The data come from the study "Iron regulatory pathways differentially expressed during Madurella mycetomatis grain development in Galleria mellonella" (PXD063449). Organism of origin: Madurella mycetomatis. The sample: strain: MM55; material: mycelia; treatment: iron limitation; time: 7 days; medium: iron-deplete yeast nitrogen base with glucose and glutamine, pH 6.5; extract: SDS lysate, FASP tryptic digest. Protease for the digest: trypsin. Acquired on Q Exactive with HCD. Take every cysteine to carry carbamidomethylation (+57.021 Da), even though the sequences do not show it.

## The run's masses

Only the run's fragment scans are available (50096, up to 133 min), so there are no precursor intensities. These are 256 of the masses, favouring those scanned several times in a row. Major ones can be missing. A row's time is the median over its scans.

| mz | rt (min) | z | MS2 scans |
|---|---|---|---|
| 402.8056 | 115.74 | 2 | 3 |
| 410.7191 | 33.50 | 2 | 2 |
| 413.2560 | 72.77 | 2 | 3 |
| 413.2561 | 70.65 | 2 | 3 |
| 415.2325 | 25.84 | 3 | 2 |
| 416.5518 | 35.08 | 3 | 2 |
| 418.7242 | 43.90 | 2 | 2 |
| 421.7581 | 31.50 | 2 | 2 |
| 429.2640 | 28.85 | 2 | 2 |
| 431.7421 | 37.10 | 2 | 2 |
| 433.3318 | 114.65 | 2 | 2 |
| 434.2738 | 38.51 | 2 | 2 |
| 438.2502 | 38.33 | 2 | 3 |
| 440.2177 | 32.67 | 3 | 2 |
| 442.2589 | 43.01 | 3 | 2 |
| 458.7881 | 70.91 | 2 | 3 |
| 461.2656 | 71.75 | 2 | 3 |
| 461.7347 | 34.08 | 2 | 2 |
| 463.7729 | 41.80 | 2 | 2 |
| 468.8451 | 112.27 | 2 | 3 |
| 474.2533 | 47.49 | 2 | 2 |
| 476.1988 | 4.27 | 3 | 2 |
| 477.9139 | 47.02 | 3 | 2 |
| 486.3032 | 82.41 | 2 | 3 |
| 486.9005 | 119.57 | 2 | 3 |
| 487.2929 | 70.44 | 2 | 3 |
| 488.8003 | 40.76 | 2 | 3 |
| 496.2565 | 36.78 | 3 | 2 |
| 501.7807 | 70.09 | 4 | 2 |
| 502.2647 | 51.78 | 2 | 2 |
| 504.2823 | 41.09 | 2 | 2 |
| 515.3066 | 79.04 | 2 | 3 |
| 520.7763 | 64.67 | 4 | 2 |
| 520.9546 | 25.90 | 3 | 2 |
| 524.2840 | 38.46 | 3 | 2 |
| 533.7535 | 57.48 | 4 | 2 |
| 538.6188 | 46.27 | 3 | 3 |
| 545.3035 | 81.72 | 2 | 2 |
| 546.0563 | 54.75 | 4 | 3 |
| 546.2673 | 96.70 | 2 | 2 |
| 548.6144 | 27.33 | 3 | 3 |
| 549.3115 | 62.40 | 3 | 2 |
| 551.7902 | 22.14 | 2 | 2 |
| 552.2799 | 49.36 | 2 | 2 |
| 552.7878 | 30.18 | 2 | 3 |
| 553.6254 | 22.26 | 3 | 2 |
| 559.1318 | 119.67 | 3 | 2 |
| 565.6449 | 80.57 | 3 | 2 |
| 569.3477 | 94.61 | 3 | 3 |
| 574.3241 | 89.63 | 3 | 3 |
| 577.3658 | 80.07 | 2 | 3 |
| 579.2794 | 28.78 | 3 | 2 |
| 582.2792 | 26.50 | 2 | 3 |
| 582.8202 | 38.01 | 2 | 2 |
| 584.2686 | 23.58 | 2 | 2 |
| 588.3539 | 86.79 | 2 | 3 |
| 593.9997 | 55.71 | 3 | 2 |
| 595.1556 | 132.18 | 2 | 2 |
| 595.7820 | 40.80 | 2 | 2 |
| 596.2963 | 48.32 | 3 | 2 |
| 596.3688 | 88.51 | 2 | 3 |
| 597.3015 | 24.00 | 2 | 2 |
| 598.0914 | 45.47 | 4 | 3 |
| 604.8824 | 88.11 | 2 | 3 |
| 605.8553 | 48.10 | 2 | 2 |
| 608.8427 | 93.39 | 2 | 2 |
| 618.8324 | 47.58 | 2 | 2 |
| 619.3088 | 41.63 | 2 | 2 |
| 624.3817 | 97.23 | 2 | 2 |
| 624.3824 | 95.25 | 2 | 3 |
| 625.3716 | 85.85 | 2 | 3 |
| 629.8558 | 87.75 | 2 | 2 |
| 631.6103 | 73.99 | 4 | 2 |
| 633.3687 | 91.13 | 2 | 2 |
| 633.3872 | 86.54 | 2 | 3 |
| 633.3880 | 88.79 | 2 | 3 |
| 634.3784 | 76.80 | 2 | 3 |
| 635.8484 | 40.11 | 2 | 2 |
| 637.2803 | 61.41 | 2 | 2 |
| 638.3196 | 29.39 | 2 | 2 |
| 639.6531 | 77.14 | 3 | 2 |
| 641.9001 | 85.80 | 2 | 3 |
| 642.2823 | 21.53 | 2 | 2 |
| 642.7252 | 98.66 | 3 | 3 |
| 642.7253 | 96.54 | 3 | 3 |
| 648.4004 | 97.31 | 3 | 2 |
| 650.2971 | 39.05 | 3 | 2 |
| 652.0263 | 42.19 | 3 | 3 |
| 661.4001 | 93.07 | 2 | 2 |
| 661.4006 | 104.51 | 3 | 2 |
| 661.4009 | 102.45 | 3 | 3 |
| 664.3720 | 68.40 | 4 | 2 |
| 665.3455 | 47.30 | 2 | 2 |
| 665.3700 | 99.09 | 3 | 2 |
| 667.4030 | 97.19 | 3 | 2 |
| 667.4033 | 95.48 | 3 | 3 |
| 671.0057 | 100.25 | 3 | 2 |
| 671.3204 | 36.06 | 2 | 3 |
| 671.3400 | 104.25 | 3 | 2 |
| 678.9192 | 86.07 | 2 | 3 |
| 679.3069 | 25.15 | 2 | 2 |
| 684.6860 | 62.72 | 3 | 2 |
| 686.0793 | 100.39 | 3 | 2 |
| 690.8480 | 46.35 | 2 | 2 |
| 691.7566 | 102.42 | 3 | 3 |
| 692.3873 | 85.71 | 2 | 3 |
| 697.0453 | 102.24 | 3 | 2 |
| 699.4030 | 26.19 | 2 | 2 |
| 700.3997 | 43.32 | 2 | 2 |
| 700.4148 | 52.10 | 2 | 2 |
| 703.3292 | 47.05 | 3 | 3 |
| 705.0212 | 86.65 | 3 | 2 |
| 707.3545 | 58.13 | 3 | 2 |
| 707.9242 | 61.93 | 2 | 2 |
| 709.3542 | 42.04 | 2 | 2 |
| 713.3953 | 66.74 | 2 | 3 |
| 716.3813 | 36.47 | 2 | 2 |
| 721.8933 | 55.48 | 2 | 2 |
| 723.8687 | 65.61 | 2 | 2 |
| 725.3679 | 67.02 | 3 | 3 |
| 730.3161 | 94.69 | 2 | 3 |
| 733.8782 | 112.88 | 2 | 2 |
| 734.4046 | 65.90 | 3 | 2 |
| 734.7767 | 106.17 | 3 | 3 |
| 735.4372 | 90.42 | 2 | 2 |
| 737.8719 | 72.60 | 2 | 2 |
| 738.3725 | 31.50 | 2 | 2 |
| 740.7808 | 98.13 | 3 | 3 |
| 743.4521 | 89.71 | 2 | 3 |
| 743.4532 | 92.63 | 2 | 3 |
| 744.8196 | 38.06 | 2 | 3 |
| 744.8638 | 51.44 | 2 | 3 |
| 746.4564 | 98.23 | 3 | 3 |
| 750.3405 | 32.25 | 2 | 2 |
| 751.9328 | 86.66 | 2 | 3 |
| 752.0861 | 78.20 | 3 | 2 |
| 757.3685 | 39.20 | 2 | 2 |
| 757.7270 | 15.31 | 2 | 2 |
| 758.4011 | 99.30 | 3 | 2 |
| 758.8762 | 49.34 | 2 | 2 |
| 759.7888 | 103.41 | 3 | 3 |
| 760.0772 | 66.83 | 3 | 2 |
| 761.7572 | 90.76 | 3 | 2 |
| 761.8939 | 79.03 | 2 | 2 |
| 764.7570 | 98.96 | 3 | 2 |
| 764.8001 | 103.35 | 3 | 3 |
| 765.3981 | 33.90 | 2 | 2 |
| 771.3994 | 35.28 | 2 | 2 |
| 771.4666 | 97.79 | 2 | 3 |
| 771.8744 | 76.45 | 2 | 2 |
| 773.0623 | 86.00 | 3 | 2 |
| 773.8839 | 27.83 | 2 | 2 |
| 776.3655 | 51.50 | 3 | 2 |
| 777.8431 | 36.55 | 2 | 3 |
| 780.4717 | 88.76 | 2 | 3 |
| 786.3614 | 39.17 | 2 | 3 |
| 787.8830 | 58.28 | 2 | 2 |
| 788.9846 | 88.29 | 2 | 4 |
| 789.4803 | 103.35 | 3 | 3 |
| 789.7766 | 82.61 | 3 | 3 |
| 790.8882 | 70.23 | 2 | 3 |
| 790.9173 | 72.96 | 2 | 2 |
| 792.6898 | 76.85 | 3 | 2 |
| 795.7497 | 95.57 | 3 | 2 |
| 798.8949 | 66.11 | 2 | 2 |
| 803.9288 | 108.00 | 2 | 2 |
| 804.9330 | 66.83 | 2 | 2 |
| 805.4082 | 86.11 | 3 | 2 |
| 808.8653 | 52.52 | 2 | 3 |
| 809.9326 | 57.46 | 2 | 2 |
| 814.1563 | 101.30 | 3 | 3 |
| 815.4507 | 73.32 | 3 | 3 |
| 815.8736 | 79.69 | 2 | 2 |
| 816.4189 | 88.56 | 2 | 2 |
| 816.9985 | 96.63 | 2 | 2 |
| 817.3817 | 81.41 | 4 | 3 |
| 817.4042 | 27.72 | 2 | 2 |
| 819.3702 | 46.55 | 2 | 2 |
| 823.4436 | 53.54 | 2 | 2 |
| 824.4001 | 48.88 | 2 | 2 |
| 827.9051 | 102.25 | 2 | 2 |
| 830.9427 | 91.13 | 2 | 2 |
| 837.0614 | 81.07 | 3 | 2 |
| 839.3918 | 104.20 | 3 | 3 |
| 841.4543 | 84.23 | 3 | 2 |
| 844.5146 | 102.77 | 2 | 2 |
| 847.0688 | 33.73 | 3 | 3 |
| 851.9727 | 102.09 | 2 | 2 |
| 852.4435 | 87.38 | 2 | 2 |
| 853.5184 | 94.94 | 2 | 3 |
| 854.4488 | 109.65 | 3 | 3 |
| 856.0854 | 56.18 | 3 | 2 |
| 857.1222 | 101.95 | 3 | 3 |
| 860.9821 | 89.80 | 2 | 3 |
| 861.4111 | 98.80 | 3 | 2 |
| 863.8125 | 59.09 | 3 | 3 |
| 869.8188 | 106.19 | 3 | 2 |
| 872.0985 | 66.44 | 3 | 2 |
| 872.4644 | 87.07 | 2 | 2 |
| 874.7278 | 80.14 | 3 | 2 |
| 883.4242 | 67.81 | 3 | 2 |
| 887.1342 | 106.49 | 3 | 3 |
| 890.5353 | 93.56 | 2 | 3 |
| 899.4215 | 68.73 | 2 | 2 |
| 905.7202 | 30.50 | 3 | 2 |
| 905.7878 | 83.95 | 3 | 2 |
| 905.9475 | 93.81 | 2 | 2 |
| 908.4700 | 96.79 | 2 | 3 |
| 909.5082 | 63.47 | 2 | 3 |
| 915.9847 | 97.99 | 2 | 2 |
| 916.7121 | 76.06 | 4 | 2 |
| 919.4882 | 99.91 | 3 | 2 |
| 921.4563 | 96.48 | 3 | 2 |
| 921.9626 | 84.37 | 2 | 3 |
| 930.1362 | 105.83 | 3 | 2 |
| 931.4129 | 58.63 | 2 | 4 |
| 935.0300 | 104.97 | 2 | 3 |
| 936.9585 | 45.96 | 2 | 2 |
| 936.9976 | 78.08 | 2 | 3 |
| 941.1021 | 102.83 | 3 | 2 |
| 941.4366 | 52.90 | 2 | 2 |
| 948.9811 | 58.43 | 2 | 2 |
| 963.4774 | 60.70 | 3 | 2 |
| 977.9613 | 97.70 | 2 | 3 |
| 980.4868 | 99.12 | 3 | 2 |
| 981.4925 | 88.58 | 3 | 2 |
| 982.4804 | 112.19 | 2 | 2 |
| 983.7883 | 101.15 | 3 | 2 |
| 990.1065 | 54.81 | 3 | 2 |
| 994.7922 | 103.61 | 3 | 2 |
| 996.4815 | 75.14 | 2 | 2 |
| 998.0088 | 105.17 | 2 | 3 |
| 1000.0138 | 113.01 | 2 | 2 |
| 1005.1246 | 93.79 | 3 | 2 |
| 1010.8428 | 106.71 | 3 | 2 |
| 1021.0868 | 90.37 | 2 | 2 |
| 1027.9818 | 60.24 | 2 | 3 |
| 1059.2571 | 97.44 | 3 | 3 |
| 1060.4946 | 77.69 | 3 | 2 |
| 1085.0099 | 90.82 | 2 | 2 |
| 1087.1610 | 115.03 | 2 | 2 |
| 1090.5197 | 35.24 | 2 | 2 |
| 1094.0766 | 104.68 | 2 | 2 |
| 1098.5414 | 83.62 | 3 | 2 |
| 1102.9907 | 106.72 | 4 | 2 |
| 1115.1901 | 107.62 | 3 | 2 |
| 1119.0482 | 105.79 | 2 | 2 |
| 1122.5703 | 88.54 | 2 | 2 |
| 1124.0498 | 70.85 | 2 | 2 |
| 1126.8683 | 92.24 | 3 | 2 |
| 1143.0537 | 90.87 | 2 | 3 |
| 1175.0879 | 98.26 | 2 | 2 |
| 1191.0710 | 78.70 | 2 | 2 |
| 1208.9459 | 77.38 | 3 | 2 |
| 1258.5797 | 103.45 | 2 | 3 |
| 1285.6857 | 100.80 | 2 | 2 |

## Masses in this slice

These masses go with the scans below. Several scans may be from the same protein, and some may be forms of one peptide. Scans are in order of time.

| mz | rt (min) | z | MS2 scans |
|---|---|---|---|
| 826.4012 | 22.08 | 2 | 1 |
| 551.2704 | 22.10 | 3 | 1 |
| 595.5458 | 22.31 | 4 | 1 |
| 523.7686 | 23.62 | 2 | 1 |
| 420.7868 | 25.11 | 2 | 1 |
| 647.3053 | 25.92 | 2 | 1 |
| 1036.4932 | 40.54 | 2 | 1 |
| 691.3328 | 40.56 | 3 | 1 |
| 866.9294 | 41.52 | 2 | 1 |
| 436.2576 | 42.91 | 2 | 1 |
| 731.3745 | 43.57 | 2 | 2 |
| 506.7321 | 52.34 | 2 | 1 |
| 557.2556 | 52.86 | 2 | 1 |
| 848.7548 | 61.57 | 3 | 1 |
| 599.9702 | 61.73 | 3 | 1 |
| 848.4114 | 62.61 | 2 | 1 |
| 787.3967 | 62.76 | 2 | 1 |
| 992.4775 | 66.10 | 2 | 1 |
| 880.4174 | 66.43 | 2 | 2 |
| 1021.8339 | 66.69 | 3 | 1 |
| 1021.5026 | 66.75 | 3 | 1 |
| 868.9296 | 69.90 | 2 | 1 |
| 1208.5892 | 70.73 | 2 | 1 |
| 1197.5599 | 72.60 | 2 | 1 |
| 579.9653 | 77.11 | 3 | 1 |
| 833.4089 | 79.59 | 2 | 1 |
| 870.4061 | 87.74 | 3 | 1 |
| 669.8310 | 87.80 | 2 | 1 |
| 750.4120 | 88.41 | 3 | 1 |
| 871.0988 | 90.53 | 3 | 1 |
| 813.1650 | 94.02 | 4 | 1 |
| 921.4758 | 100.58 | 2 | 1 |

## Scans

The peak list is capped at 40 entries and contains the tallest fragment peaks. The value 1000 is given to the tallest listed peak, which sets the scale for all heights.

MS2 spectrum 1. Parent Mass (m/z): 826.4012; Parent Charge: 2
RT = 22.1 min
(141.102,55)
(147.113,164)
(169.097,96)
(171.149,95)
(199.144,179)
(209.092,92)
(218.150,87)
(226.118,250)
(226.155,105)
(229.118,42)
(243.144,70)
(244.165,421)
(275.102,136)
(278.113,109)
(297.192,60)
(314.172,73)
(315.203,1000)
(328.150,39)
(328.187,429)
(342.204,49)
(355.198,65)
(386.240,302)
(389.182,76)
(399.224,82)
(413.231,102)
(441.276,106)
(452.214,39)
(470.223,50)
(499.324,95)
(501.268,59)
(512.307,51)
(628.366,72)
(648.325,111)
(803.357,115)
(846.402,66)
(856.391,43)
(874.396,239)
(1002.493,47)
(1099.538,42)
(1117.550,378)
Peak labels: y1 +K (147.11), y2 +P (244.17), y3 +A (315.20), y5 +GE (501.27), y10 (1117.55), y2-18 (226.16), y3-18 (297.19), y9-18 (1002.49), y10-18 (1099.54), b2-18 (275.10), internal-AP-28 (141.10), internal-AP (169.10), internal-NK (243.14), internal-YN (278.11), internal-KPE (355.20), internal-PEKD (470.22)
Rank 1: [Acetyl]-SYNKPEKDFGEAPK
Chance of being right: 90%
From: Small ribosomal subunit protein uS10 domain-containing protein (MMYC01_206070, A0A175W2C9)

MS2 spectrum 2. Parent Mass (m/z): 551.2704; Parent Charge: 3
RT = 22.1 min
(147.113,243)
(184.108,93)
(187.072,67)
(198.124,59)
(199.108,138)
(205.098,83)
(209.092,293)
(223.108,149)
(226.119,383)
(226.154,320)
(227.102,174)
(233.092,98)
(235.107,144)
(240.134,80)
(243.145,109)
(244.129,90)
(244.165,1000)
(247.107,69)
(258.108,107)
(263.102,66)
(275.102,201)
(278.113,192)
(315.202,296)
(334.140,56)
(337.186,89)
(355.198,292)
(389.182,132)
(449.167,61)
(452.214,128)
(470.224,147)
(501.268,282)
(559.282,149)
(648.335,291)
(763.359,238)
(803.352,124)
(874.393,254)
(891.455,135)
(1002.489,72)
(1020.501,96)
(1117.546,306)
Same neutral mass as scan 1, at another charge and at about the same time. Shared peaks include scan 1's y1, y2, y3, y5 and y10.
Peak labels: y1 +K (147.11), y2 +P (244.17), y3 +A (315.20), y5 +GE (501.27), y6 +F (648.34), y7 +D (763.36), y8 +K (891.46), y9 +E (1020.50), y10 +P (1117.55), y10^2 (559.28), y2-18 (226.15), y9-18 (1002.49), b2-18 (275.10), internal-GE (187.07), internal-PE-28 (199.11), internal-FG (205.10), internal-PE-18 (209.09), internal-PE (227.10), internal-DF-28 (235.11), internal-NK (243.15), internal-KD (244.13), internal-GEA (258.11), internal-DF (263.10), internal-YN (278.11), internal-FGE (334.14), internal-KPE-18 (337.19), internal-KPE (355.20), internal-DFGE (449.17), internal-PEKD (470.22)
Rank 1: [Acetyl]-SYNKPEKDFGEAPK
Chance of being right: 99%
From: Small ribosomal subunit protein uS10 domain-containing protein (MMYC01_206070, A0A175W2C9)

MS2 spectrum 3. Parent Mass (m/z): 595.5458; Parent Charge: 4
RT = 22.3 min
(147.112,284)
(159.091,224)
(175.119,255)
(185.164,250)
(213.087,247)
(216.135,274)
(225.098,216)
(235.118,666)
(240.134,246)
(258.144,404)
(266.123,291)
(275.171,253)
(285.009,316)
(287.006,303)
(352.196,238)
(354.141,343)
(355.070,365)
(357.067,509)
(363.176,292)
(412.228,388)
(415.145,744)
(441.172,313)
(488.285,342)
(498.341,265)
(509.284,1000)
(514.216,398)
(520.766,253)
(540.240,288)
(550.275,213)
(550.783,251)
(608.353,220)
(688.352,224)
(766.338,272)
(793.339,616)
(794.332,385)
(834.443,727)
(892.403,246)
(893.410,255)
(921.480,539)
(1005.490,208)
Peak labels: y1 +K (147.11), y2 +Q (275.17), y3 +H (412.23), y4 +P (509.28), y5 +V (608.35), y7 +PE (834.44), y8 +S (921.48), b7 (793.34), b8 +V (892.40), b9 +I (1005.49), y2-17 (258.14), y9-18^2 (520.77), internal-SEH (354.14), internal-PHQ (363.18), internal-PDSD (415.15), internal-SEHS (441.17), internal-PDSDV (514.22), b8 13C (893.41)
Rank 1: YSKPDSDVIVSEHSPEVPHQK at M+1
Chance of being right: 99%
From: Ubiquitin carboxyl-terminal hydrolase (MMYC01_202179, A0A175WBD4)

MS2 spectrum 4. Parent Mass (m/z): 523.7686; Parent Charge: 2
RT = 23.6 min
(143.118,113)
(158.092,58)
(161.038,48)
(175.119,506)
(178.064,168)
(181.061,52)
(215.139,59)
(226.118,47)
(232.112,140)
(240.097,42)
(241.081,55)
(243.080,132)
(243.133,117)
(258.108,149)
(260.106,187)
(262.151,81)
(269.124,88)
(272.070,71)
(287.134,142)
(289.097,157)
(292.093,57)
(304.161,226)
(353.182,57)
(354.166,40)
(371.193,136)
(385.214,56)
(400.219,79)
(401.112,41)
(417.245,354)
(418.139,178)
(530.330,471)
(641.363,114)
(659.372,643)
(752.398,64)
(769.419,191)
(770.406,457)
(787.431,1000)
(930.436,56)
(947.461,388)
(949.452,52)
Peak labels: y1 +R (175.12), y2 +E (304.16), y3 +I (417.25), y4 +L (530.33), y5 +E (659.37), y6 +Q (787.43), y7 +C (947.46), b2 +VC (260.11), y1-17 (158.09), y2-17 (287.13), y3-17 (400.22), y5-18 (641.36), y6-18 (769.42), y6-17 (770.41), y6-18^2 (385.21), y7-17 (930.44), a2 (232.11), internal-EL-28 (215.14), internal-QE-18 (240.10), internal-EL (243.13), internal-QE (258.11), internal-CQ (289.10), internal-QEL-18 (353.18), internal-QEL (371.19), internal-CQE (418.14)
Rank 1: VCQELIER
Chance of being right: 99%
From: Small ribosomal subunit protein uS10 domain-containing protein (MMYC01_206070, A0A175W2C9)

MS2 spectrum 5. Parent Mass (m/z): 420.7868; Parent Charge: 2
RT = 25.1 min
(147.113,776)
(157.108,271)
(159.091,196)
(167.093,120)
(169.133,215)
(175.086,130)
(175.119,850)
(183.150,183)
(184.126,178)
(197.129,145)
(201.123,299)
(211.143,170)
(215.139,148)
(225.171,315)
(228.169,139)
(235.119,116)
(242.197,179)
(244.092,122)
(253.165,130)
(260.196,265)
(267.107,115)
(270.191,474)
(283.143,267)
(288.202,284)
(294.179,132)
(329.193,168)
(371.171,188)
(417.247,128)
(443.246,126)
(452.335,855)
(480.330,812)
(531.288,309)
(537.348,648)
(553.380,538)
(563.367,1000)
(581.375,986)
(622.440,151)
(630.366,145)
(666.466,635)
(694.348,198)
Peak labels: y1 +K (147.11), y2 +I (260.20), b2 +RL (270.19), b4 +PI (480.33), b5 +T (581.38), b2-17 (253.17), b5-18 (563.37), a2 (242.20), a4 (452.34), a5 (553.38), internal-LP-28 (183.15), internal-IT-18 (197.13), internal-LP (211.14), internal-IT (215.14)
Rank 1: RLPITIK
Chance of being right: 90%
From: Trehalose-6-phosphate synthase (MMYC01_203289, A0A175W9X0)

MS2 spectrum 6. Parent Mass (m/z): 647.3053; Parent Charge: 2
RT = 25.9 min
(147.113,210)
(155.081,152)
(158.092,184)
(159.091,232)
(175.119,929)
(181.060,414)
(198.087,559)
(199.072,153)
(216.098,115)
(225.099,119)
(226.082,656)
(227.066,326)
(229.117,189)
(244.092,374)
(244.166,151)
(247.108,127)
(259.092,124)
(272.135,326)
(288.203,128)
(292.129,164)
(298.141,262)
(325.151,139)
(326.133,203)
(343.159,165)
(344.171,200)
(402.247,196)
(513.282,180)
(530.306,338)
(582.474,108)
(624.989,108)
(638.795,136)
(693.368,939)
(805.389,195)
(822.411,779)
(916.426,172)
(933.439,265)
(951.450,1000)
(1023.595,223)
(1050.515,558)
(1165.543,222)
Peak labels: y1 +R (175.12), y2 +L (288.20), y3 +N (402.25), y4 +Q (530.31), y5 +Y (693.37), y6 +E (822.41), y7 +E (951.45), y8 +V (1050.52), y9 +D (1165.54), b2 +QD (244.09), b3 +V (343.16), y1-17 (158.09), y4-17 (513.28), y6-17 (805.39), y7-18 (933.44), b2-18 (226.08), b2-17 (227.07), b3-18 (325.15), b3-17 (326.13), a2 (216.10), prec-17^2 (638.80), internal-VE (229.12), internal-EE (259.09), internal-YQ (292.13)
Rank 1: QDVEEYQNLR
Chance of being right: 99%
From: Trehalose-6-phosphate synthase (MMYC01_203289, A0A175W9X0)

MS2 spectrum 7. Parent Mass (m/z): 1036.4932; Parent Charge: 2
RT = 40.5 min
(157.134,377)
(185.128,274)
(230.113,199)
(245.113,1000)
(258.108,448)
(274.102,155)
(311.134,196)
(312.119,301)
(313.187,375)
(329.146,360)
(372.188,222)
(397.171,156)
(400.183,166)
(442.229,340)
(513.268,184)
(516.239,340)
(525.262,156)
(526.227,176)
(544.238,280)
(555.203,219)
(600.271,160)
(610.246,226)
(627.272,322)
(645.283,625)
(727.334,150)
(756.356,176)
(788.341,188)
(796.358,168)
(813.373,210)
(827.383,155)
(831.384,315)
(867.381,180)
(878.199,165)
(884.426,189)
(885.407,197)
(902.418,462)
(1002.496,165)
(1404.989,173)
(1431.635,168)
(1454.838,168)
Peak labels: y2 +PE (245.11), y7 (788.34), b2 +AI (185.13), b3 +Q (313.19), b4 +E (442.23), b5 +A (513.27), b7 +QD (756.36), b8 +A (827.38), a2 (157.13), internal-TGD (274.10), internal-QEA-18 (311.13), internal-QEA (329.15), internal-NKE (372.19)
Rank 1: AIQEAQDAVASVTGDNKEPE
Chance of being right: 90%
From: Trehalose-6-phosphate synthase (MMYC01_203289, A0A175W9X0)

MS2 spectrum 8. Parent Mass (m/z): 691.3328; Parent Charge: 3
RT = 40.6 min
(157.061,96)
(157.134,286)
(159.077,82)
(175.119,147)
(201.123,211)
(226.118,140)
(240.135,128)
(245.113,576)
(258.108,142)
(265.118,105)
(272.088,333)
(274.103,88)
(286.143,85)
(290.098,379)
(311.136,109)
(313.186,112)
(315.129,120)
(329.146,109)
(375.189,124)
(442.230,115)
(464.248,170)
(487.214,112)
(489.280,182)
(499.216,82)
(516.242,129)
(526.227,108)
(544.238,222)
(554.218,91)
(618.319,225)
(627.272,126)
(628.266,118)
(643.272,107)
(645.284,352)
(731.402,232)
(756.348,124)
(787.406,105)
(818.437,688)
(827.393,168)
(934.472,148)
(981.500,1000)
The same neutral mass as scan 7, at another charge and at about the same time. Recurring here: scan 7's b3, b4, b7, b8 and y2.
Peak labels: y2 +PE (245.11), b3 +AIQ (313.19), b4 +E (442.23), b7 +AQD (756.35), b8 +A (827.39), a2 (157.13)
Rank 1: AIQEAQDAVASVTGDNKEPE
Chance of being right: 90%
From: Trehalose-6-phosphate synthase (MMYC01_203289, A0A175W9X0)

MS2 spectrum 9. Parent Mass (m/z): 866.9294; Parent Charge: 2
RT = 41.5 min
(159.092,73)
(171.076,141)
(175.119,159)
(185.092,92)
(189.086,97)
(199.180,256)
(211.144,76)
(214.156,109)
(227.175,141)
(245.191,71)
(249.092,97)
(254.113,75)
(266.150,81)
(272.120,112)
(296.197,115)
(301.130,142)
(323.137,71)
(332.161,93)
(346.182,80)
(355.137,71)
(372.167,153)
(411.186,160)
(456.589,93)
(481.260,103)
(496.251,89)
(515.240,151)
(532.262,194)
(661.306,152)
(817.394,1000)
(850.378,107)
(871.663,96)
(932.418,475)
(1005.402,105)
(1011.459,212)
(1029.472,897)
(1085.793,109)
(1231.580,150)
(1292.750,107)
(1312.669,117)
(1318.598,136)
Peak labels: y1 +R (175.12), y3 +NG (346.18), y4 +W (532.26), y5 +E (661.31), y7 +GV (817.39), y8 +N[Deamidated] (932.42), y9 +P (1029.47), y9^2 (515.24), y12 +STT (1318.60), b2 +IL (227.18), y9-18 (1011.46), b3-18 (296.20), a2 (199.18), internal-ST-18 (171.08), internal-ST (189.09), internal-WN (301.13), imm W (159.09)
Rank 1: ILSTSTTPN[Deamidated]GVEWNGR
Chance of being right: 99%
From: Trehalose-6-phosphate synthase (MMYC01_203289, A0A175W9X0)

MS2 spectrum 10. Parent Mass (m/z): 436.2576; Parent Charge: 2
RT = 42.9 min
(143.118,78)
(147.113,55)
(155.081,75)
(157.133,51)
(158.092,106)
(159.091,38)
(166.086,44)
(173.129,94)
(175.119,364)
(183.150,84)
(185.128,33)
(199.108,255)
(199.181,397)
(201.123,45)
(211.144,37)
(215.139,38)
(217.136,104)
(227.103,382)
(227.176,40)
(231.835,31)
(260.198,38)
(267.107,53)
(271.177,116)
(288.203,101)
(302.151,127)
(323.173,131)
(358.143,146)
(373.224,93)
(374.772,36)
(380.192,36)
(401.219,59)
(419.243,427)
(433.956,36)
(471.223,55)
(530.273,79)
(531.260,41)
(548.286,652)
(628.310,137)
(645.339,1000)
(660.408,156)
Peak labels: y1 +R (175.12), y2 +L (288.20), y3 +M (419.24), y4 +E (548.29), y5 +P (645.34), y5^2 (323.17), b2 +LL (227.18), y1-17 (158.09), y2-17 (271.18), y4-18 (530.27), y4-17 (531.26), y5-17 (628.31), a2 (199.18), internal-LP-28 (183.15), internal-PE-28 (199.11), internal-LP (211.14), internal-PE (227.10), internal-PEM (358.14), internal-LPEM (471.22)
Rank 1: LLPEMLR
Chance of being right: 99%
From: Trehalose-6-phosphate synthase (MMYC01_203289, A0A175W9X0)

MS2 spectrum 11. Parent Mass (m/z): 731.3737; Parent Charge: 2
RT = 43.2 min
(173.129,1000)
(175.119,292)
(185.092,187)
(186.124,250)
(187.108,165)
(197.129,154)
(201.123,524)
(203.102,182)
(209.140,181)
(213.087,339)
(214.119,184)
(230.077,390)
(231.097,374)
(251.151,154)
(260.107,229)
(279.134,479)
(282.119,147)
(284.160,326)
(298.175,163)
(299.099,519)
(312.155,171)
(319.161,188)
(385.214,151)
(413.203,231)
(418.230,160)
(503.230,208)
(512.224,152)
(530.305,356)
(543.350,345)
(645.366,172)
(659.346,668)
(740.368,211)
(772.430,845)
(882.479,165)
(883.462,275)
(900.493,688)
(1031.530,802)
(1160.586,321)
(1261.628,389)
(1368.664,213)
Peak labels: y1 +R (175.12), y4 +QNL (530.31), y5 +E (659.35), y6 +I (772.43), y7 +Q (900.49), y8 +M (1031.53), y9 +E (1160.59), y10 +T (1261.63), b2 +SL (201.12), y3-17 (385.21), y7-18 (882.48), y7-17 (883.46), b3-18 (284.16), b4-18 (413.20), a2 (173.13), internal-TE-28 (203.10), internal-TE-18 (213.09), internal-TE (231.10), internal-MQ (260.11)
Rank 1: SLTEMQIEQNLR
Chance of being right: 99%
From: Ubiquitin carboxyl-terminal hydrolase (MMYC01_202179, A0A175WBD4)

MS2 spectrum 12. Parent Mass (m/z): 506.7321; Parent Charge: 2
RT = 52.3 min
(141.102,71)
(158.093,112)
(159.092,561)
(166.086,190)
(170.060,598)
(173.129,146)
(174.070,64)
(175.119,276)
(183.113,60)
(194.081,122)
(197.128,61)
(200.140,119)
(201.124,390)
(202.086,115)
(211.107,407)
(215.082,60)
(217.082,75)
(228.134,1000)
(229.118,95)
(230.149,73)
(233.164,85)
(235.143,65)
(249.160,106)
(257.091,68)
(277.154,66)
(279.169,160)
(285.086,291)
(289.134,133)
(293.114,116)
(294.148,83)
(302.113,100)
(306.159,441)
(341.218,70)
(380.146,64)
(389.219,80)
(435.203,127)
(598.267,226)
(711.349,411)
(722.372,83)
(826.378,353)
Peak labels: y1 +R (175.12), y2 +M (306.16), y3 +E (435.20), y4 +Y (598.27), y5 +L (711.35), y6 +D (826.38), b2 +WD (302.11), y1-17 (158.09), y2-17 (289.13), imm W (159.09)
Rank 1: WDLYEMR
Chance of being right: 99%
From: Small ribosomal subunit protein uS10 domain-containing protein (MMYC01_206070, A0A175W2C9)

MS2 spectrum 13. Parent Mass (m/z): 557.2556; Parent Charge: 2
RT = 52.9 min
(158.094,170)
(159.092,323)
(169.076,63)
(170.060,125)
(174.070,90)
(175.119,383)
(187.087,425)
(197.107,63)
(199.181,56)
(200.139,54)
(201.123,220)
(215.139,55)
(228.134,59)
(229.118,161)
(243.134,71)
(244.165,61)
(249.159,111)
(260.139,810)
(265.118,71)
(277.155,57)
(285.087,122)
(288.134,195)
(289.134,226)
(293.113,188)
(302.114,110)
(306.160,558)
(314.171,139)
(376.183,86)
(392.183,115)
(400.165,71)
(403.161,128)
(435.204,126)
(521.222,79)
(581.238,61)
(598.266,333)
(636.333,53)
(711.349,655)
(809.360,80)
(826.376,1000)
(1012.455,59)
Against scan 12, this peptide measures about 101.05 Da heavier. Recurring here: scan 12's y1, y2, y3, y4, y5 and y6. Shifted by that mass: scan 12's b2 to 403.16 (b3 here).
Peak labels: y1 +R (175.12), y2 +M (306.16), y3 +E (435.20), y4 +Y (598.27), y5 +L (711.35), y6 +D (826.38), y7 +W (1012.46), b2 +TW (288.13), b3 +D (403.16), y1-17 (158.09), y2-17 (289.13), y4-17 (581.24), a2 (260.14), internal-DL-28 (201.12), internal-DL (229.12), internal-LY-28 (249.16), internal-YE-28 (265.12), internal-LY (277.16), internal-YE (293.11), internal-WD (302.11), internal-DLY (392.18), internal-DLYE (521.22), imm W (159.09)
Rank 1: TWDLYEMR
Chance of being right: 99%
From: Small ribosomal subunit protein uS10 domain-containing protein (MMYC01_206070, A0A175W2C9)

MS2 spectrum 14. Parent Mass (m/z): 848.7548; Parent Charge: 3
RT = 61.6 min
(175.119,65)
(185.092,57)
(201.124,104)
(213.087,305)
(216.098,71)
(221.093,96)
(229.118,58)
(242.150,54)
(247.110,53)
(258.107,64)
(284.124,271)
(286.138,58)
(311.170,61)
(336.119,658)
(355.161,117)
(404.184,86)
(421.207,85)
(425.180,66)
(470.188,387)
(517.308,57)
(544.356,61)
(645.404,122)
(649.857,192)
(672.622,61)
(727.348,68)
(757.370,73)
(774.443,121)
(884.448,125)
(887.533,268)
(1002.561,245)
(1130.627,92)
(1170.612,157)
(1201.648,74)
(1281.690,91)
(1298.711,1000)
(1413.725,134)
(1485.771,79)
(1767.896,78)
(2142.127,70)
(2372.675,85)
Peak labels: y4 (544.36), y5 +T (645.40), y6 +E (774.44), y7 +L (887.53), y8 +D (1002.56), y9 +Q (1130.63), y10 +A (1201.65), y11 +P (1298.71), y11^2 (649.86), y12 +D (1413.73), y16 (1767.90), y16^2 (884.45), b2 +YG (221.09), b3 +D (336.12), y11-17 (1281.69), internal-PD-28 (185.09), internal-SL (201.12), internal-PD (213.09), internal-AGS (216.10), internal-DI (229.12), internal-QL (242.15), internal-DAA (258.11), internal-PDA (284.12), internal-GDI (286.14), internal-PDAA (355.16), internal-PDAAD (470.19)
Rank 1: YGDIAGSLPDAADPAQDLETQLRK
Chance of being right: 99%
From: Ubiquitin carboxyl-terminal hydrolase (MMYC01_202179, A0A175WBD4)

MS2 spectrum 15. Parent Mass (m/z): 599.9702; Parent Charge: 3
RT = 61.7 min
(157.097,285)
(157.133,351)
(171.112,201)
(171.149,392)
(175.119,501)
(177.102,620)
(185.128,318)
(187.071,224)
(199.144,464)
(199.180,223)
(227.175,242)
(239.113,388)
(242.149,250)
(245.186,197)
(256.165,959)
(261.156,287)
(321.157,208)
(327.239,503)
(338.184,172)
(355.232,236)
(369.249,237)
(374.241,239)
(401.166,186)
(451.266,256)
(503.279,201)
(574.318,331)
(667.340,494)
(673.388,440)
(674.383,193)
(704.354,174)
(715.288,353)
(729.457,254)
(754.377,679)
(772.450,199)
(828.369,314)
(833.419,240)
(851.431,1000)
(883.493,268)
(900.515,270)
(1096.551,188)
Peak labels: y1 +R (175.12), y2 +Y (338.18), y3 +I (451.27), y5 +SE (667.34), y6 +S (754.38), y7 +P (851.43), y2-17 (321.16), y7-18 (833.42), a2 (177.10), internal-PSSE (401.17)
Rank 1: GFFLHTPFPSSEIYR
Chance of being right: 90%
From: Trehalose-6-phosphate synthase (MMYC01_203289, A0A175W9X0)

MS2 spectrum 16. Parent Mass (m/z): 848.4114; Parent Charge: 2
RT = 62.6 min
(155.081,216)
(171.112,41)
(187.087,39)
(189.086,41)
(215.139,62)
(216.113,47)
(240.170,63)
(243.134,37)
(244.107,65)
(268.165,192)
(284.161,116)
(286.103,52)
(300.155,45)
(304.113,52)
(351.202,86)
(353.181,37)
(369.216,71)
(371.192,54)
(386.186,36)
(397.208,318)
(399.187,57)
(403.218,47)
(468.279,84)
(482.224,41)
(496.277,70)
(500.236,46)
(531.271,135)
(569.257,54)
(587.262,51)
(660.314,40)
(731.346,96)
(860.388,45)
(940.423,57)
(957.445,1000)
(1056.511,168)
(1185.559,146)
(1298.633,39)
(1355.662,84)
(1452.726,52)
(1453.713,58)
Peak labels: y3 +PMR (403.22), y5 +AG (531.27), y6 +E (660.31), y7 +A (731.35), y8 +E (860.39), y9 +P (957.45), y10 +V (1056.51), y11 +E (1185.56), y12 +L (1298.63), y13 +G (1355.66), y14 +P (1452.73), b2 +GW (244.11), y3-17 (386.19), y9-17 (940.42), a2 (216.11), internal-PG (155.08), internal-GL (171.11), internal-LE-28 (215.14), internal-LE (243.13), internal-PGL (268.17), internal-GLE (300.16), internal-PGLE (397.21), internal-PGLEV (496.28)
Rank 1: GWPGLEVPEAEAGPMR
Chance of being right: 99%
From: Trehalose-6-phosphate synthase (MMYC01_203289, A0A175W9X0)

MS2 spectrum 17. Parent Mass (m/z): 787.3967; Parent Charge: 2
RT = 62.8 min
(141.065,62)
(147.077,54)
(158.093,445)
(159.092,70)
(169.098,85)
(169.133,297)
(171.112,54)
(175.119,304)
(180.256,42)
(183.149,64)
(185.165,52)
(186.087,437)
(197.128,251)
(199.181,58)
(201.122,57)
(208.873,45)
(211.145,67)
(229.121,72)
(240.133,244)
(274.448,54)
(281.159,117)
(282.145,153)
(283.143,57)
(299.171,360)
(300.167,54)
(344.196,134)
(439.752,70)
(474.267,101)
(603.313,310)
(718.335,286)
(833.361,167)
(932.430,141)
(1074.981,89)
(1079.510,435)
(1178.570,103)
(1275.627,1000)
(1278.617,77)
Peak labels: y1 +R (175.12), y4 +LAD (474.27), y5 +E (603.31), y6 +D (718.34), y7 +D (833.36), y8 +V (932.43), y9 +F (1079.51), y10 +V (1178.57), y11 +P (1275.63), b2 +NA (186.09), b3 +I (299.17), b3-18 (281.16), b3-17 (282.15), a2 (158.09), internal-PV-28 (169.13), internal-IP-28 (183.15), internal-PV (197.13), internal-IP (211.15), internal-PVF (344.20)
Rank 1: NAIPVFVDDELADR
Chance of being right: 99%
From: Trehalose-6-phosphate synthase (MMYC01_203289, A0A175W9X0)

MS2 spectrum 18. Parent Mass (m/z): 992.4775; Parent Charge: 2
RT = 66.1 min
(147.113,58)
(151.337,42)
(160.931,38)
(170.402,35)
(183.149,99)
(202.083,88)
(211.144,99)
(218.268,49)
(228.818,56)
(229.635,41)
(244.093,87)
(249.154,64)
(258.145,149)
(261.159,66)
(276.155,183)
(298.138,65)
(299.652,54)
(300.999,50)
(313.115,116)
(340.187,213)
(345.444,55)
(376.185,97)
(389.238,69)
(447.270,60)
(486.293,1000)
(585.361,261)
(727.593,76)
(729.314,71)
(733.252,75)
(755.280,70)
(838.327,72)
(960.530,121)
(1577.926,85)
Peak labels: y1 +K (147.11), y2 +E (276.16), y3 +L (389.24), y4 +P (486.29), y5 +V (585.36), y8 +FID (960.53), y2-18 (258.15), internal-PL-28 (183.15), internal-SN (202.08), internal-PL (211.14), internal-NE (244.09), internal-IF (261.16), internal-PLE (340.19), internal-FID (376.19)
Rank 1: YSSNEQDSIFIDVPLEK
Chance of being right: 90%
From: Ubiquitin carboxyl-terminal hydrolase (MMYC01_202179, A0A175WBD4)

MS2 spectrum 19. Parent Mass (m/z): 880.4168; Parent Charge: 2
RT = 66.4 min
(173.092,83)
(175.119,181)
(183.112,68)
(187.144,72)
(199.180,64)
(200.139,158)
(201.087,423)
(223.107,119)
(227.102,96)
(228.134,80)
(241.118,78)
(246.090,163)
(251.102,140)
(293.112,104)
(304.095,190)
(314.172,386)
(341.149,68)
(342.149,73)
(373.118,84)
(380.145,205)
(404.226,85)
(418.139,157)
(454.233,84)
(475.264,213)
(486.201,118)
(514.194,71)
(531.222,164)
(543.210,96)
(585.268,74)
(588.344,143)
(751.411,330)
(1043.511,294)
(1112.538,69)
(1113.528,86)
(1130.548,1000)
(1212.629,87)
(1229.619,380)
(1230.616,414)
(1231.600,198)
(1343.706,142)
Peak labels: y1 +R (175.12), y3 +TQ (404.23), y4 +A (475.26), y5 +I (588.34), y6 +Y (751.41), y8 +YE (1043.51), y9 +S (1130.55), y10 +V (1229.62), b3 +DGM (304.10), b4 +N (418.14), b5 +L (531.22), y9-18 (1112.54), y9-17 (1113.53), b5-17 (514.19), internal-AT (173.09), internal-NL-28 (200.14), internal-SY-28 (223.11), internal-NL (228.13), internal-MN (246.09), internal-SY (251.10), internal-YE (293.11), internal-SYE (380.15), internal-SYEY (543.21), y10 13C (1230.62)
Rank 1: DGMNLVSYEYIATQR
Chance of being right: 99%
From: Trehalose-6-phosphate synthase (MMYC01_203289, A0A175W9X0)

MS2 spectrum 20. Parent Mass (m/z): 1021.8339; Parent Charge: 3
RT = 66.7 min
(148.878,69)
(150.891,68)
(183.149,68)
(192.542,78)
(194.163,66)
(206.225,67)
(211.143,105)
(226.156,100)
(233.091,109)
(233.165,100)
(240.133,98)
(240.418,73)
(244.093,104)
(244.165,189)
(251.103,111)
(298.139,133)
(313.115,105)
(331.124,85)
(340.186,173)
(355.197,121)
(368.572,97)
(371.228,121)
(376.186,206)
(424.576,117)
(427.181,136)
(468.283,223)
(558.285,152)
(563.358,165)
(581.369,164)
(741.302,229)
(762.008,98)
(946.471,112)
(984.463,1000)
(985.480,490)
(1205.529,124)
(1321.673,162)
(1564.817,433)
Peak labels: y2 +PK (244.17), y5 +GQE (558.29), y9 (984.46), y14 (1564.82), b2 +YS (251.10), y2-18 (226.16), y3-18 (355.20), b2-18 (233.09), internal-PAE (298.14), internal-SNE-18 (313.12), internal-SNE (331.12), internal-PLE (340.19), internal-LEK (371.23), internal-FID (376.19), internal-PAEE (427.18), internal-PLEK (468.28)
Rank 1: YSSNEQDSIFIDVPLEKLPAEEGQEPK at M+1
Chance of being right: 60%
Alternative assignments: other (40%)
From: Ubiquitin carboxyl-terminal hydrolase (MMYC01_202179, A0A175WBD4), if the peptide is right

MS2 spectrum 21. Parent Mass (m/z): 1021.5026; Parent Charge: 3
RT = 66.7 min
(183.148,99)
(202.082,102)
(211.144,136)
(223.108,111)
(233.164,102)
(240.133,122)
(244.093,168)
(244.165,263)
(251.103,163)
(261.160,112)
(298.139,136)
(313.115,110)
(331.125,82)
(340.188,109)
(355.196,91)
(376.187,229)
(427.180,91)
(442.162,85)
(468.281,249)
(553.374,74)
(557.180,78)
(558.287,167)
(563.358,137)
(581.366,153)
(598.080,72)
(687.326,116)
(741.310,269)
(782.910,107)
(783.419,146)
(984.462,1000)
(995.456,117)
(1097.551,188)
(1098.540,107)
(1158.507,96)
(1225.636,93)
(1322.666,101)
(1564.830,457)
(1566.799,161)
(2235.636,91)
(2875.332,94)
Peak labels: y2 +PK (244.17), y5 +GQE (558.29), y6 +E (687.33), y9 +PAE (984.46), y10 +L (1097.55), y11 +K (1225.64), y14 +PLE (1564.83), y14^2 (782.91), b2 +YS (251.10), y3-18 (355.20), a2 (223.11), internal-PL-28 (183.15), internal-SN (202.08), internal-PL (211.14), internal-IF-28 (233.16), internal-NE (244.09), internal-IF (261.16), internal-PAE (298.14), internal-SNE-18 (313.12), internal-SNE (331.13), internal-PLE (340.19), internal-FID (376.19), internal-PAEE (427.18), internal-PLEK (468.28), internal-PLEKL (581.37), y14^2 13C (783.42)
Rank 1: YSSNEQDSIFIDVPLEKLPAEEGQEPK
Chance of being right: 90%
From: Ubiquitin carboxyl-terminal hydrolase (MMYC01_202179, A0A175WBD4)

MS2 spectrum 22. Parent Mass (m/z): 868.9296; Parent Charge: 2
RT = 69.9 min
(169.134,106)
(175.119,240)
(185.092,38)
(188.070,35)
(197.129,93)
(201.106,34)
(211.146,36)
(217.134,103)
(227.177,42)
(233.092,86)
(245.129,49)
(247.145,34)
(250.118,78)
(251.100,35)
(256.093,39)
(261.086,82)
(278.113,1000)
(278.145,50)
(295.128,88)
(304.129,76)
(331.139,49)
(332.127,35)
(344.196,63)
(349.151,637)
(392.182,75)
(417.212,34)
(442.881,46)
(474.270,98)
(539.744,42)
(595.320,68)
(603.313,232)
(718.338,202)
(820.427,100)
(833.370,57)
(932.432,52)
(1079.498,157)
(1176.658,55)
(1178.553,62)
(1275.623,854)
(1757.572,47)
Compared with scan 17, this peptide measures about 163.07 Da heavier. Shared peaks include that scan's y1, y4, y5, y6, y7, y8, y9 and y11. Shifted by that mass: that scan's b2 to 349.15 (b3 here).
Peak labels: y1 +R (175.12), y4 +LAD (474.27), y5 +E (603.31), y6 +D (718.34), y7 +D (833.37), y8 +V (932.43), y9 +F (1079.50), y11 +PV (1275.62), b2 +YN (278.11), b3 +A (349.15), b2-17 (261.09), b3-18 (331.14), b3-17 (332.13), a2 (250.12), internal-PV-28 (169.13), internal-PV (197.13), internal-IP (211.15), internal-VF (247.15), internal-PVF (344.20)
Rank 1: YNAIPVFVDDELADR
Chance of being right: 99%
From: Trehalose-6-phosphate synthase (MMYC01_203289, A0A175W9X0)

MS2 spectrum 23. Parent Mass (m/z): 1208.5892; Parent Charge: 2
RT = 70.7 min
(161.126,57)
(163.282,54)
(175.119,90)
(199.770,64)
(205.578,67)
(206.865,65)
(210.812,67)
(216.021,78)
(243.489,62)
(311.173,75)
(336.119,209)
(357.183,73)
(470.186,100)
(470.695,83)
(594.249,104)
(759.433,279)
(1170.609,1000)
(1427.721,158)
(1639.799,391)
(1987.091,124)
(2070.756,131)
Against scan 14, this peptide measures about 128.08 Da lighter. Shared peaks include scan 14's b3. Shifted by that mass: scan 14's y11 to 1170.61 (y10 here), y16 to 1639.80 (y15 here).
Peak labels: y1 +R (175.12), y6 (759.43), y10 (1170.61), y13 +AAD (1427.72), y15 +PD (1639.80), b3 +YGD (336.12), internal-PDAAD (470.19)
Rank 1: YGDIAGSLPDAADPAQDLETQLR
Chance of being right: 90%
From: Ubiquitin carboxyl-terminal hydrolase (MMYC01_202179, A0A175WBD4)

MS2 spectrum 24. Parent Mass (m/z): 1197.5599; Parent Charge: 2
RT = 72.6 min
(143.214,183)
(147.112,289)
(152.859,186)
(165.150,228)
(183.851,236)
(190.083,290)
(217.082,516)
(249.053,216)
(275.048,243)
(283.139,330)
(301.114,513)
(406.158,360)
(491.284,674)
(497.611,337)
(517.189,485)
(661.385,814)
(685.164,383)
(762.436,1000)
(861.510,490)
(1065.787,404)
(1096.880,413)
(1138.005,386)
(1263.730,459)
Peak labels: y1 +K (147.11), y5 (491.28), y7 +GL (661.39), y8 +T (762.44), y9 +V (861.51), b2 +SE (217.08), b5 +DGQ (517.19), internal-DGQ (301.11)
Rank 1: SEDGQYSFSMSSGGLVTGLSGLSK
Chance of being right: 90%
From: Trehalose-6-phosphate synthase (MMYC01_203289, A0A175W9X0)

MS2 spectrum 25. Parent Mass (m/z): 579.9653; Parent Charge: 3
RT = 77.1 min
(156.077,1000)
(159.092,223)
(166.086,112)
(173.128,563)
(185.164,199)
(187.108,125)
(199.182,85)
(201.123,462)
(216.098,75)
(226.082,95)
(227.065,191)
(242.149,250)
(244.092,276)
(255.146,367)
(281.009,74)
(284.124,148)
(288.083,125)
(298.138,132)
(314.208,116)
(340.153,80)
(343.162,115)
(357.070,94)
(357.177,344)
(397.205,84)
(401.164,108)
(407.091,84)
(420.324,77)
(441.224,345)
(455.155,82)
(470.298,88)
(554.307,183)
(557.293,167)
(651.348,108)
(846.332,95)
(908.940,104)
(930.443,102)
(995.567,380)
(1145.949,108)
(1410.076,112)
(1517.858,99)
Peak labels: y1 +H (156.08), y2 +V (255.15), y3 +W (441.22), y4 +I (554.31), b2 +TV (201.12), b3 +L (314.21), b5 +QD (557.29), a2 (173.13), internal-QD-28 (216.10), internal-LQ (242.15), internal-QD (244.09), internal-DGD (288.08), internal-QDV (343.16), internal-LQD (357.18), internal-DGDL (401.16), imm W (159.09)
Rank 1: TVLQDVQDGDLIWVH
Chance of being right: 99%
From: Trehalose-6-phosphate synthase (MMYC01_203289, A0A175W9X0)

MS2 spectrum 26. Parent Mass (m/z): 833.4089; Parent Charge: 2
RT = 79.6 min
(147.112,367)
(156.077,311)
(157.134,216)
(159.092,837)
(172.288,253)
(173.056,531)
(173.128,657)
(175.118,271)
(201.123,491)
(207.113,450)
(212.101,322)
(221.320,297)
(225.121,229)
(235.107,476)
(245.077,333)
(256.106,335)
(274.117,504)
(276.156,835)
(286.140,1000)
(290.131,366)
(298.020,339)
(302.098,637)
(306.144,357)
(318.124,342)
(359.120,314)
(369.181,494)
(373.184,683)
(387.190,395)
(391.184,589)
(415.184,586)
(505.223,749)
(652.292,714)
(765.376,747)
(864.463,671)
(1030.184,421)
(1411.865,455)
Peak labels: y1 +K (147.11), y2 +E (276.16), y3 +D (391.18), y4 +N (505.22), y5 +F (652.29), y6 +L (765.38), y7 +V (864.46), b3 +IGD (286.14), b4 +E (415.18), a4 (387.19), internal-GD (173.06), internal-LS-28 (173.13), internal-LS (201.12), internal-DE (245.08), internal-SW-18 (256.11), internal-SW (274.12), internal-GDE (302.10), internal-NDE (359.12), internal-SWV (373.18), imm W (159.09)
Rank 1: IGDELSWVLFNDEK at M+1
Chance of being right: 90%
From: Ubiquitin carboxyl-terminal hydrolase (MMYC01_202179, A0A175WBD4)

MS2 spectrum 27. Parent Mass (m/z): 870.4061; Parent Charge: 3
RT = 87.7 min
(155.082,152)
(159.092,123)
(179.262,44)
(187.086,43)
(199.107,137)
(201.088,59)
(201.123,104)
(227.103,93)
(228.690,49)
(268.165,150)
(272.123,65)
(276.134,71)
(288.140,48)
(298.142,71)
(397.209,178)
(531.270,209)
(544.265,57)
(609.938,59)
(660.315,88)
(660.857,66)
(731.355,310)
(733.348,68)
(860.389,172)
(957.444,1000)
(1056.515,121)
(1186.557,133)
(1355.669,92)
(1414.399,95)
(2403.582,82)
Against scan 16, this peptide measures about 913.39 Da heavier. The peaks in common include scan 16's y5, y6, y7, y8, y9, y10 and y13.
Peak labels: y5 (531.27), y6 +E (660.32), y7 +A (731.36), y8 +E (860.39), y9 +P (957.44), y10 +V (1056.52), y13 +GLE (1355.67), b3-18 (272.12), internal-PG (155.08), internal-PE-28 (199.11), internal-EA (201.09), internal-PE (227.10), internal-PGL (268.17), internal-FQ (276.13), internal-PEA (298.14), internal-PGLE (397.21), imm W (159.09)
Rank 1: TTSFQWYGWPGLEVPEAEAGPMR
Chance of being right: 90%
From: Trehalose-6-phosphate synthase (MMYC01_203289, A0A175W9X0)

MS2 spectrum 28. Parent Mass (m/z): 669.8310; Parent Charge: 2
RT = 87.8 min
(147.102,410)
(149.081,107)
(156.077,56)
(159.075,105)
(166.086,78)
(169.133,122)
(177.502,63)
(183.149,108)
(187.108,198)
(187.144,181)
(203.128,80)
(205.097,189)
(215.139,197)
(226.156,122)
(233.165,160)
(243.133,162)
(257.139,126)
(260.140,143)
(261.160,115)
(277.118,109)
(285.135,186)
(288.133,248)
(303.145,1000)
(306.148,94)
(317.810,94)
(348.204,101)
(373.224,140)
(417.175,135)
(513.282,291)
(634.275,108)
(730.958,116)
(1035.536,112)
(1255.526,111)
Peak labels: y1 +F (166.09), y2 +H (303.15), y4 +PI (513.28), b2 +FG (205.10), y2-18 (285.14), b3-18 (288.13), internal-PIH (348.20)
Rank 1: FGTIEFMPIHF
Chance of being right: 99%
From: Trehalose-6-phosphate synthase (MMYC01_203289, A0A175W9X0)

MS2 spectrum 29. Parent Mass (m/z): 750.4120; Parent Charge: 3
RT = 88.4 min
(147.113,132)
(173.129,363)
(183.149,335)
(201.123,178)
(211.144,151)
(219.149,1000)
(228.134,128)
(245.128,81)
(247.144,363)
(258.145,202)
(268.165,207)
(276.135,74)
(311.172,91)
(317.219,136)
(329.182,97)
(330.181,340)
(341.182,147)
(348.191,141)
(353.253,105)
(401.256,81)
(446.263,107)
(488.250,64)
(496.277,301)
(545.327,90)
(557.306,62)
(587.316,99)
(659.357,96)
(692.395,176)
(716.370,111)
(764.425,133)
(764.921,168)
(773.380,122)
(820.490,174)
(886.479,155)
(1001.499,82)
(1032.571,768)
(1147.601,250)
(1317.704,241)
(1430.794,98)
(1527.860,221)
Peak labels: y1 +K (147.11), y3 +GL (317.22), y4 +E (446.26), y5 +V (545.33), y6 +F (692.40), y7 +K (820.49), y9 +PD (1032.57), y10 +D (1147.60), y12 +GI (1317.70), y12^2 (659.36), y13 +I (1430.79), y14 +P (1527.86), y14^2 (764.43), b2 +FV (247.14), b3 +T (348.19), b3-18 (330.18), b6-18 (557.31), a2 (219.15), internal-VT-28 (173.13), internal-PI-28 (183.15), internal-VT (201.12), internal-PI (211.14), internal-VGA (228.13), internal-FP (245.13), internal-TVG (258.15), internal-PIG (268.17), internal-GAF (276.14), internal-TVGA (329.18), internal-PDK (341.18), internal-PDKF (488.25), internal-PIGID (496.28), internal-PDKFV (587.32), y14^2 13C (764.92)
Rank 1: FVTVGAFPIGIDPDKFVEGLK
Chance of being right: 99%
From: Trehalose-6-phosphate synthase (MMYC01_203289, A0A175W9X0)

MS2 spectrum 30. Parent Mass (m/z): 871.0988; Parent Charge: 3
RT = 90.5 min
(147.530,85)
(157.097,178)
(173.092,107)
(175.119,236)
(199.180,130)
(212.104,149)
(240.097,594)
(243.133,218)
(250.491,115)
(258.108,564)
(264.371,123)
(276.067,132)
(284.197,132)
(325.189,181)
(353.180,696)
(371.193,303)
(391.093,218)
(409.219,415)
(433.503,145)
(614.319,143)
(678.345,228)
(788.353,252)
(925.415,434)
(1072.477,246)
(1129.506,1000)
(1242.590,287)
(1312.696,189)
Peak labels: y1 +R (175.12), y3 +YA (409.22), y6 +TYD (788.35), y7 +H (925.42), y8 +F (1072.48), y9 +G (1129.51), y10 +I (1242.59), y11^2 +L (678.35), b2 +EQ (258.11), b3 +L (371.19), b2-18 (240.10), b3-18 (353.18), internal-GV (157.10), internal-DC (276.07), internal-LLG (284.20), internal-DCD (391.09)
Rank 1: EQLLLGVLDCDLIGFHTYDYAR
Chance of being right: 90%
From: Trehalose-6-phosphate synthase (MMYC01_203289, A0A175W9X0)

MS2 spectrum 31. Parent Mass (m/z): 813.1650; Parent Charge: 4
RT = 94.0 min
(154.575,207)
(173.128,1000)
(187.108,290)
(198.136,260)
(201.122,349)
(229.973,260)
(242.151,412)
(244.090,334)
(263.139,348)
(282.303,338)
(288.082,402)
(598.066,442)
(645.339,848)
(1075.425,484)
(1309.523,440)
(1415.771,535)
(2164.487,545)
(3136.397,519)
Peak labels: y5 (645.34), y11 (1415.77), b2 +TV (201.12), a2 (173.13), internal-DGD (288.08)
Rank 1: TVLQDVQDGDLIWVHDYHLMLLPEMLR
Chance of being right: 50%
Alternative assignments: other (50%)
From: Trehalose-6-phosphate synthase (MMYC01_203289, A0A175W9X0), if the peptide is right

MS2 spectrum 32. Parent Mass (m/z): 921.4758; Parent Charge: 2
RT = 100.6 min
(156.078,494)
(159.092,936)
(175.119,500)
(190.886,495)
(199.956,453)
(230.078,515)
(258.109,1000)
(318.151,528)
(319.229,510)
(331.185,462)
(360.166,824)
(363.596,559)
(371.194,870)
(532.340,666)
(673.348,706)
Peak labels: no ion series assigned
Rank 1: none found

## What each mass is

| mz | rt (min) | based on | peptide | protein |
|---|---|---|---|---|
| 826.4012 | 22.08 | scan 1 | [Acetyl]-SYNKPEKDFGEAPK | Small ribosomal subunit protein uS10 domain-containing protein (A0A175W2C9) |
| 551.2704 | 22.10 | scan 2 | [Acetyl]-SYNKPEKDFGEAPK | Small ribosomal subunit protein uS10 domain-containing protein (A0A175W2C9) |
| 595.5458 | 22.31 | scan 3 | YSKPDSDVIVSEHSPEVPHQK at M+1 | Ubiquitin carboxyl-terminal hydrolase (A0A175WBD4) |
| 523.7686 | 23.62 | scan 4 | VCQELIER | Small ribosomal subunit protein uS10 domain-containing protein (A0A175W2C9) |
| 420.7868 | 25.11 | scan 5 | RLPITIK | Trehalose-6-phosphate synthase (A0A175W9X0) |
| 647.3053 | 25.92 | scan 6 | QDVEEYQNLR | Trehalose-6-phosphate synthase (A0A175W9X0) |
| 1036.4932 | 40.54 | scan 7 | AIQEAQDAVASVTGDNKEPE | Trehalose-6-phosphate synthase (A0A175W9X0) |
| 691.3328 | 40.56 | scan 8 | AIQEAQDAVASVTGDNKEPE | Trehalose-6-phosphate synthase (A0A175W9X0) |
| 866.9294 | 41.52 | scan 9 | ILSTSTTPN[Deamidated]GVEWNGR | Trehalose-6-phosphate synthase (A0A175W9X0) |
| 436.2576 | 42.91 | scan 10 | LLPEMLR | Trehalose-6-phosphate synthase (A0A175W9X0) |
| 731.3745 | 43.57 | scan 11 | SLTEMQIEQNLR | Ubiquitin carboxyl-terminal hydrolase (A0A175WBD4) |
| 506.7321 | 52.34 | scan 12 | WDLYEMR | Small ribosomal subunit protein uS10 domain-containing protein (A0A175W2C9) |
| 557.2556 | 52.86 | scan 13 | TWDLYEMR | Small ribosomal subunit protein uS10 domain-containing protein (A0A175W2C9) |
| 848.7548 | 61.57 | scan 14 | YGDIAGSLPDAADPAQDLETQLRK | Ubiquitin carboxyl-terminal hydrolase (A0A175WBD4) |
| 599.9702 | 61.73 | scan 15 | GFFLHTPFPSSEIYR | Trehalose-6-phosphate synthase (A0A175W9X0) |
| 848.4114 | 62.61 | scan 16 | GWPGLEVPEAEAGPMR | Trehalose-6-phosphate synthase (A0A175W9X0) |
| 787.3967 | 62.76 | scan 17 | NAIPVFVDDELADR | Trehalose-6-phosphate synthase (A0A175W9X0) |
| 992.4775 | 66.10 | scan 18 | YSSNEQDSIFIDVPLEK | Ubiquitin carboxyl-terminal hydrolase (A0A175WBD4) |
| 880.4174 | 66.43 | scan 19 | DGMNLVSYEYIATQR | Trehalose-6-phosphate synthase (A0A175W9X0) |
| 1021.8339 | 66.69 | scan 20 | YSSNEQDSIFIDVPLEKLPAEEGQEPK at M+1 (uncertain) | Ubiquitin carboxyl-terminal hydrolase (A0A175WBD4), if the peptide is right |
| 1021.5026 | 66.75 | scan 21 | YSSNEQDSIFIDVPLEKLPAEEGQEPK | Ubiquitin carboxyl-terminal hydrolase (A0A175WBD4) |
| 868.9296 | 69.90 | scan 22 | YNAIPVFVDDELADR | Trehalose-6-phosphate synthase (A0A175W9X0) |
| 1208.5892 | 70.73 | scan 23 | YGDIAGSLPDAADPAQDLETQLR | Ubiquitin carboxyl-terminal hydrolase (A0A175WBD4) |
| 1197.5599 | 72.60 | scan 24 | SEDGQYSFSMSSGGLVTGLSGLSK | Trehalose-6-phosphate synthase (A0A175W9X0) |
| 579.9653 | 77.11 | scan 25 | TVLQDVQDGDLIWVH | Trehalose-6-phosphate synthase (A0A175W9X0) |
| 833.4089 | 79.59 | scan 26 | IGDELSWVLFNDEK at M+1 | Ubiquitin carboxyl-terminal hydrolase (A0A175WBD4) |
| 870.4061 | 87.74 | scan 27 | TTSFQWYGWPGLEVPEAEAGPMR | Trehalose-6-phosphate synthase (A0A175W9X0) |
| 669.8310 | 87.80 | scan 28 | FGTIEFMPIHF | Trehalose-6-phosphate synthase (A0A175W9X0) |
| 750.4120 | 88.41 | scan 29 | FVTVGAFPIGIDPDKFVEGLK | Trehalose-6-phosphate synthase (A0A175W9X0) |
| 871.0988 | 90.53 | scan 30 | EQLLLGVLDCDLIGFHTYDYAR | Trehalose-6-phosphate synthase (A0A175W9X0) |
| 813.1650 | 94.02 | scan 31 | TVLQDVQDGDLIWVHDYHLMLLPEMLR (only a guess) | Trehalose-6-phosphate synthase (A0A175W9X0), if the peptide is right |
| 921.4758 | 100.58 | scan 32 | unlabelled | - |

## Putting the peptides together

- Scans 1, 2, 4, 12 and 13: 4 peptides of Small ribosomal subunit protein uS10 domain-containing protein (MMYC01_206070, A0A175W2C9). These scans cover residues 2-15, 34-41 and 75-82 of its 116 residues.
- Scans 3, 11, 14, 18, 21, 23 and 26: 7 peptides of Ubiquitin carboxyl-terminal hydrolase (MMYC01_202179, A0A175WBD4). These scans cover residues 269-280, 330-353, 363-383, 454-480 and 747-760 of its 782 residues. Scan 20 may belong here too.
- Scans 5, 6, 7, 8, 9, 10, 15, 16, 17, 19, 22, 24, 25, 27, 28, 29 and 30: 16 peptides of Trehalose-6-phosphate synthase (MMYC01_203289, A0A175W9X0). These scans cover residues 21-27, 29-75, 82-96, 137-151, 157-163, 176-190, 196-217, 226-262, 327-336, 350-360, 387-401 and 508-527 of its 527 residues. Scan 31 may belong here too.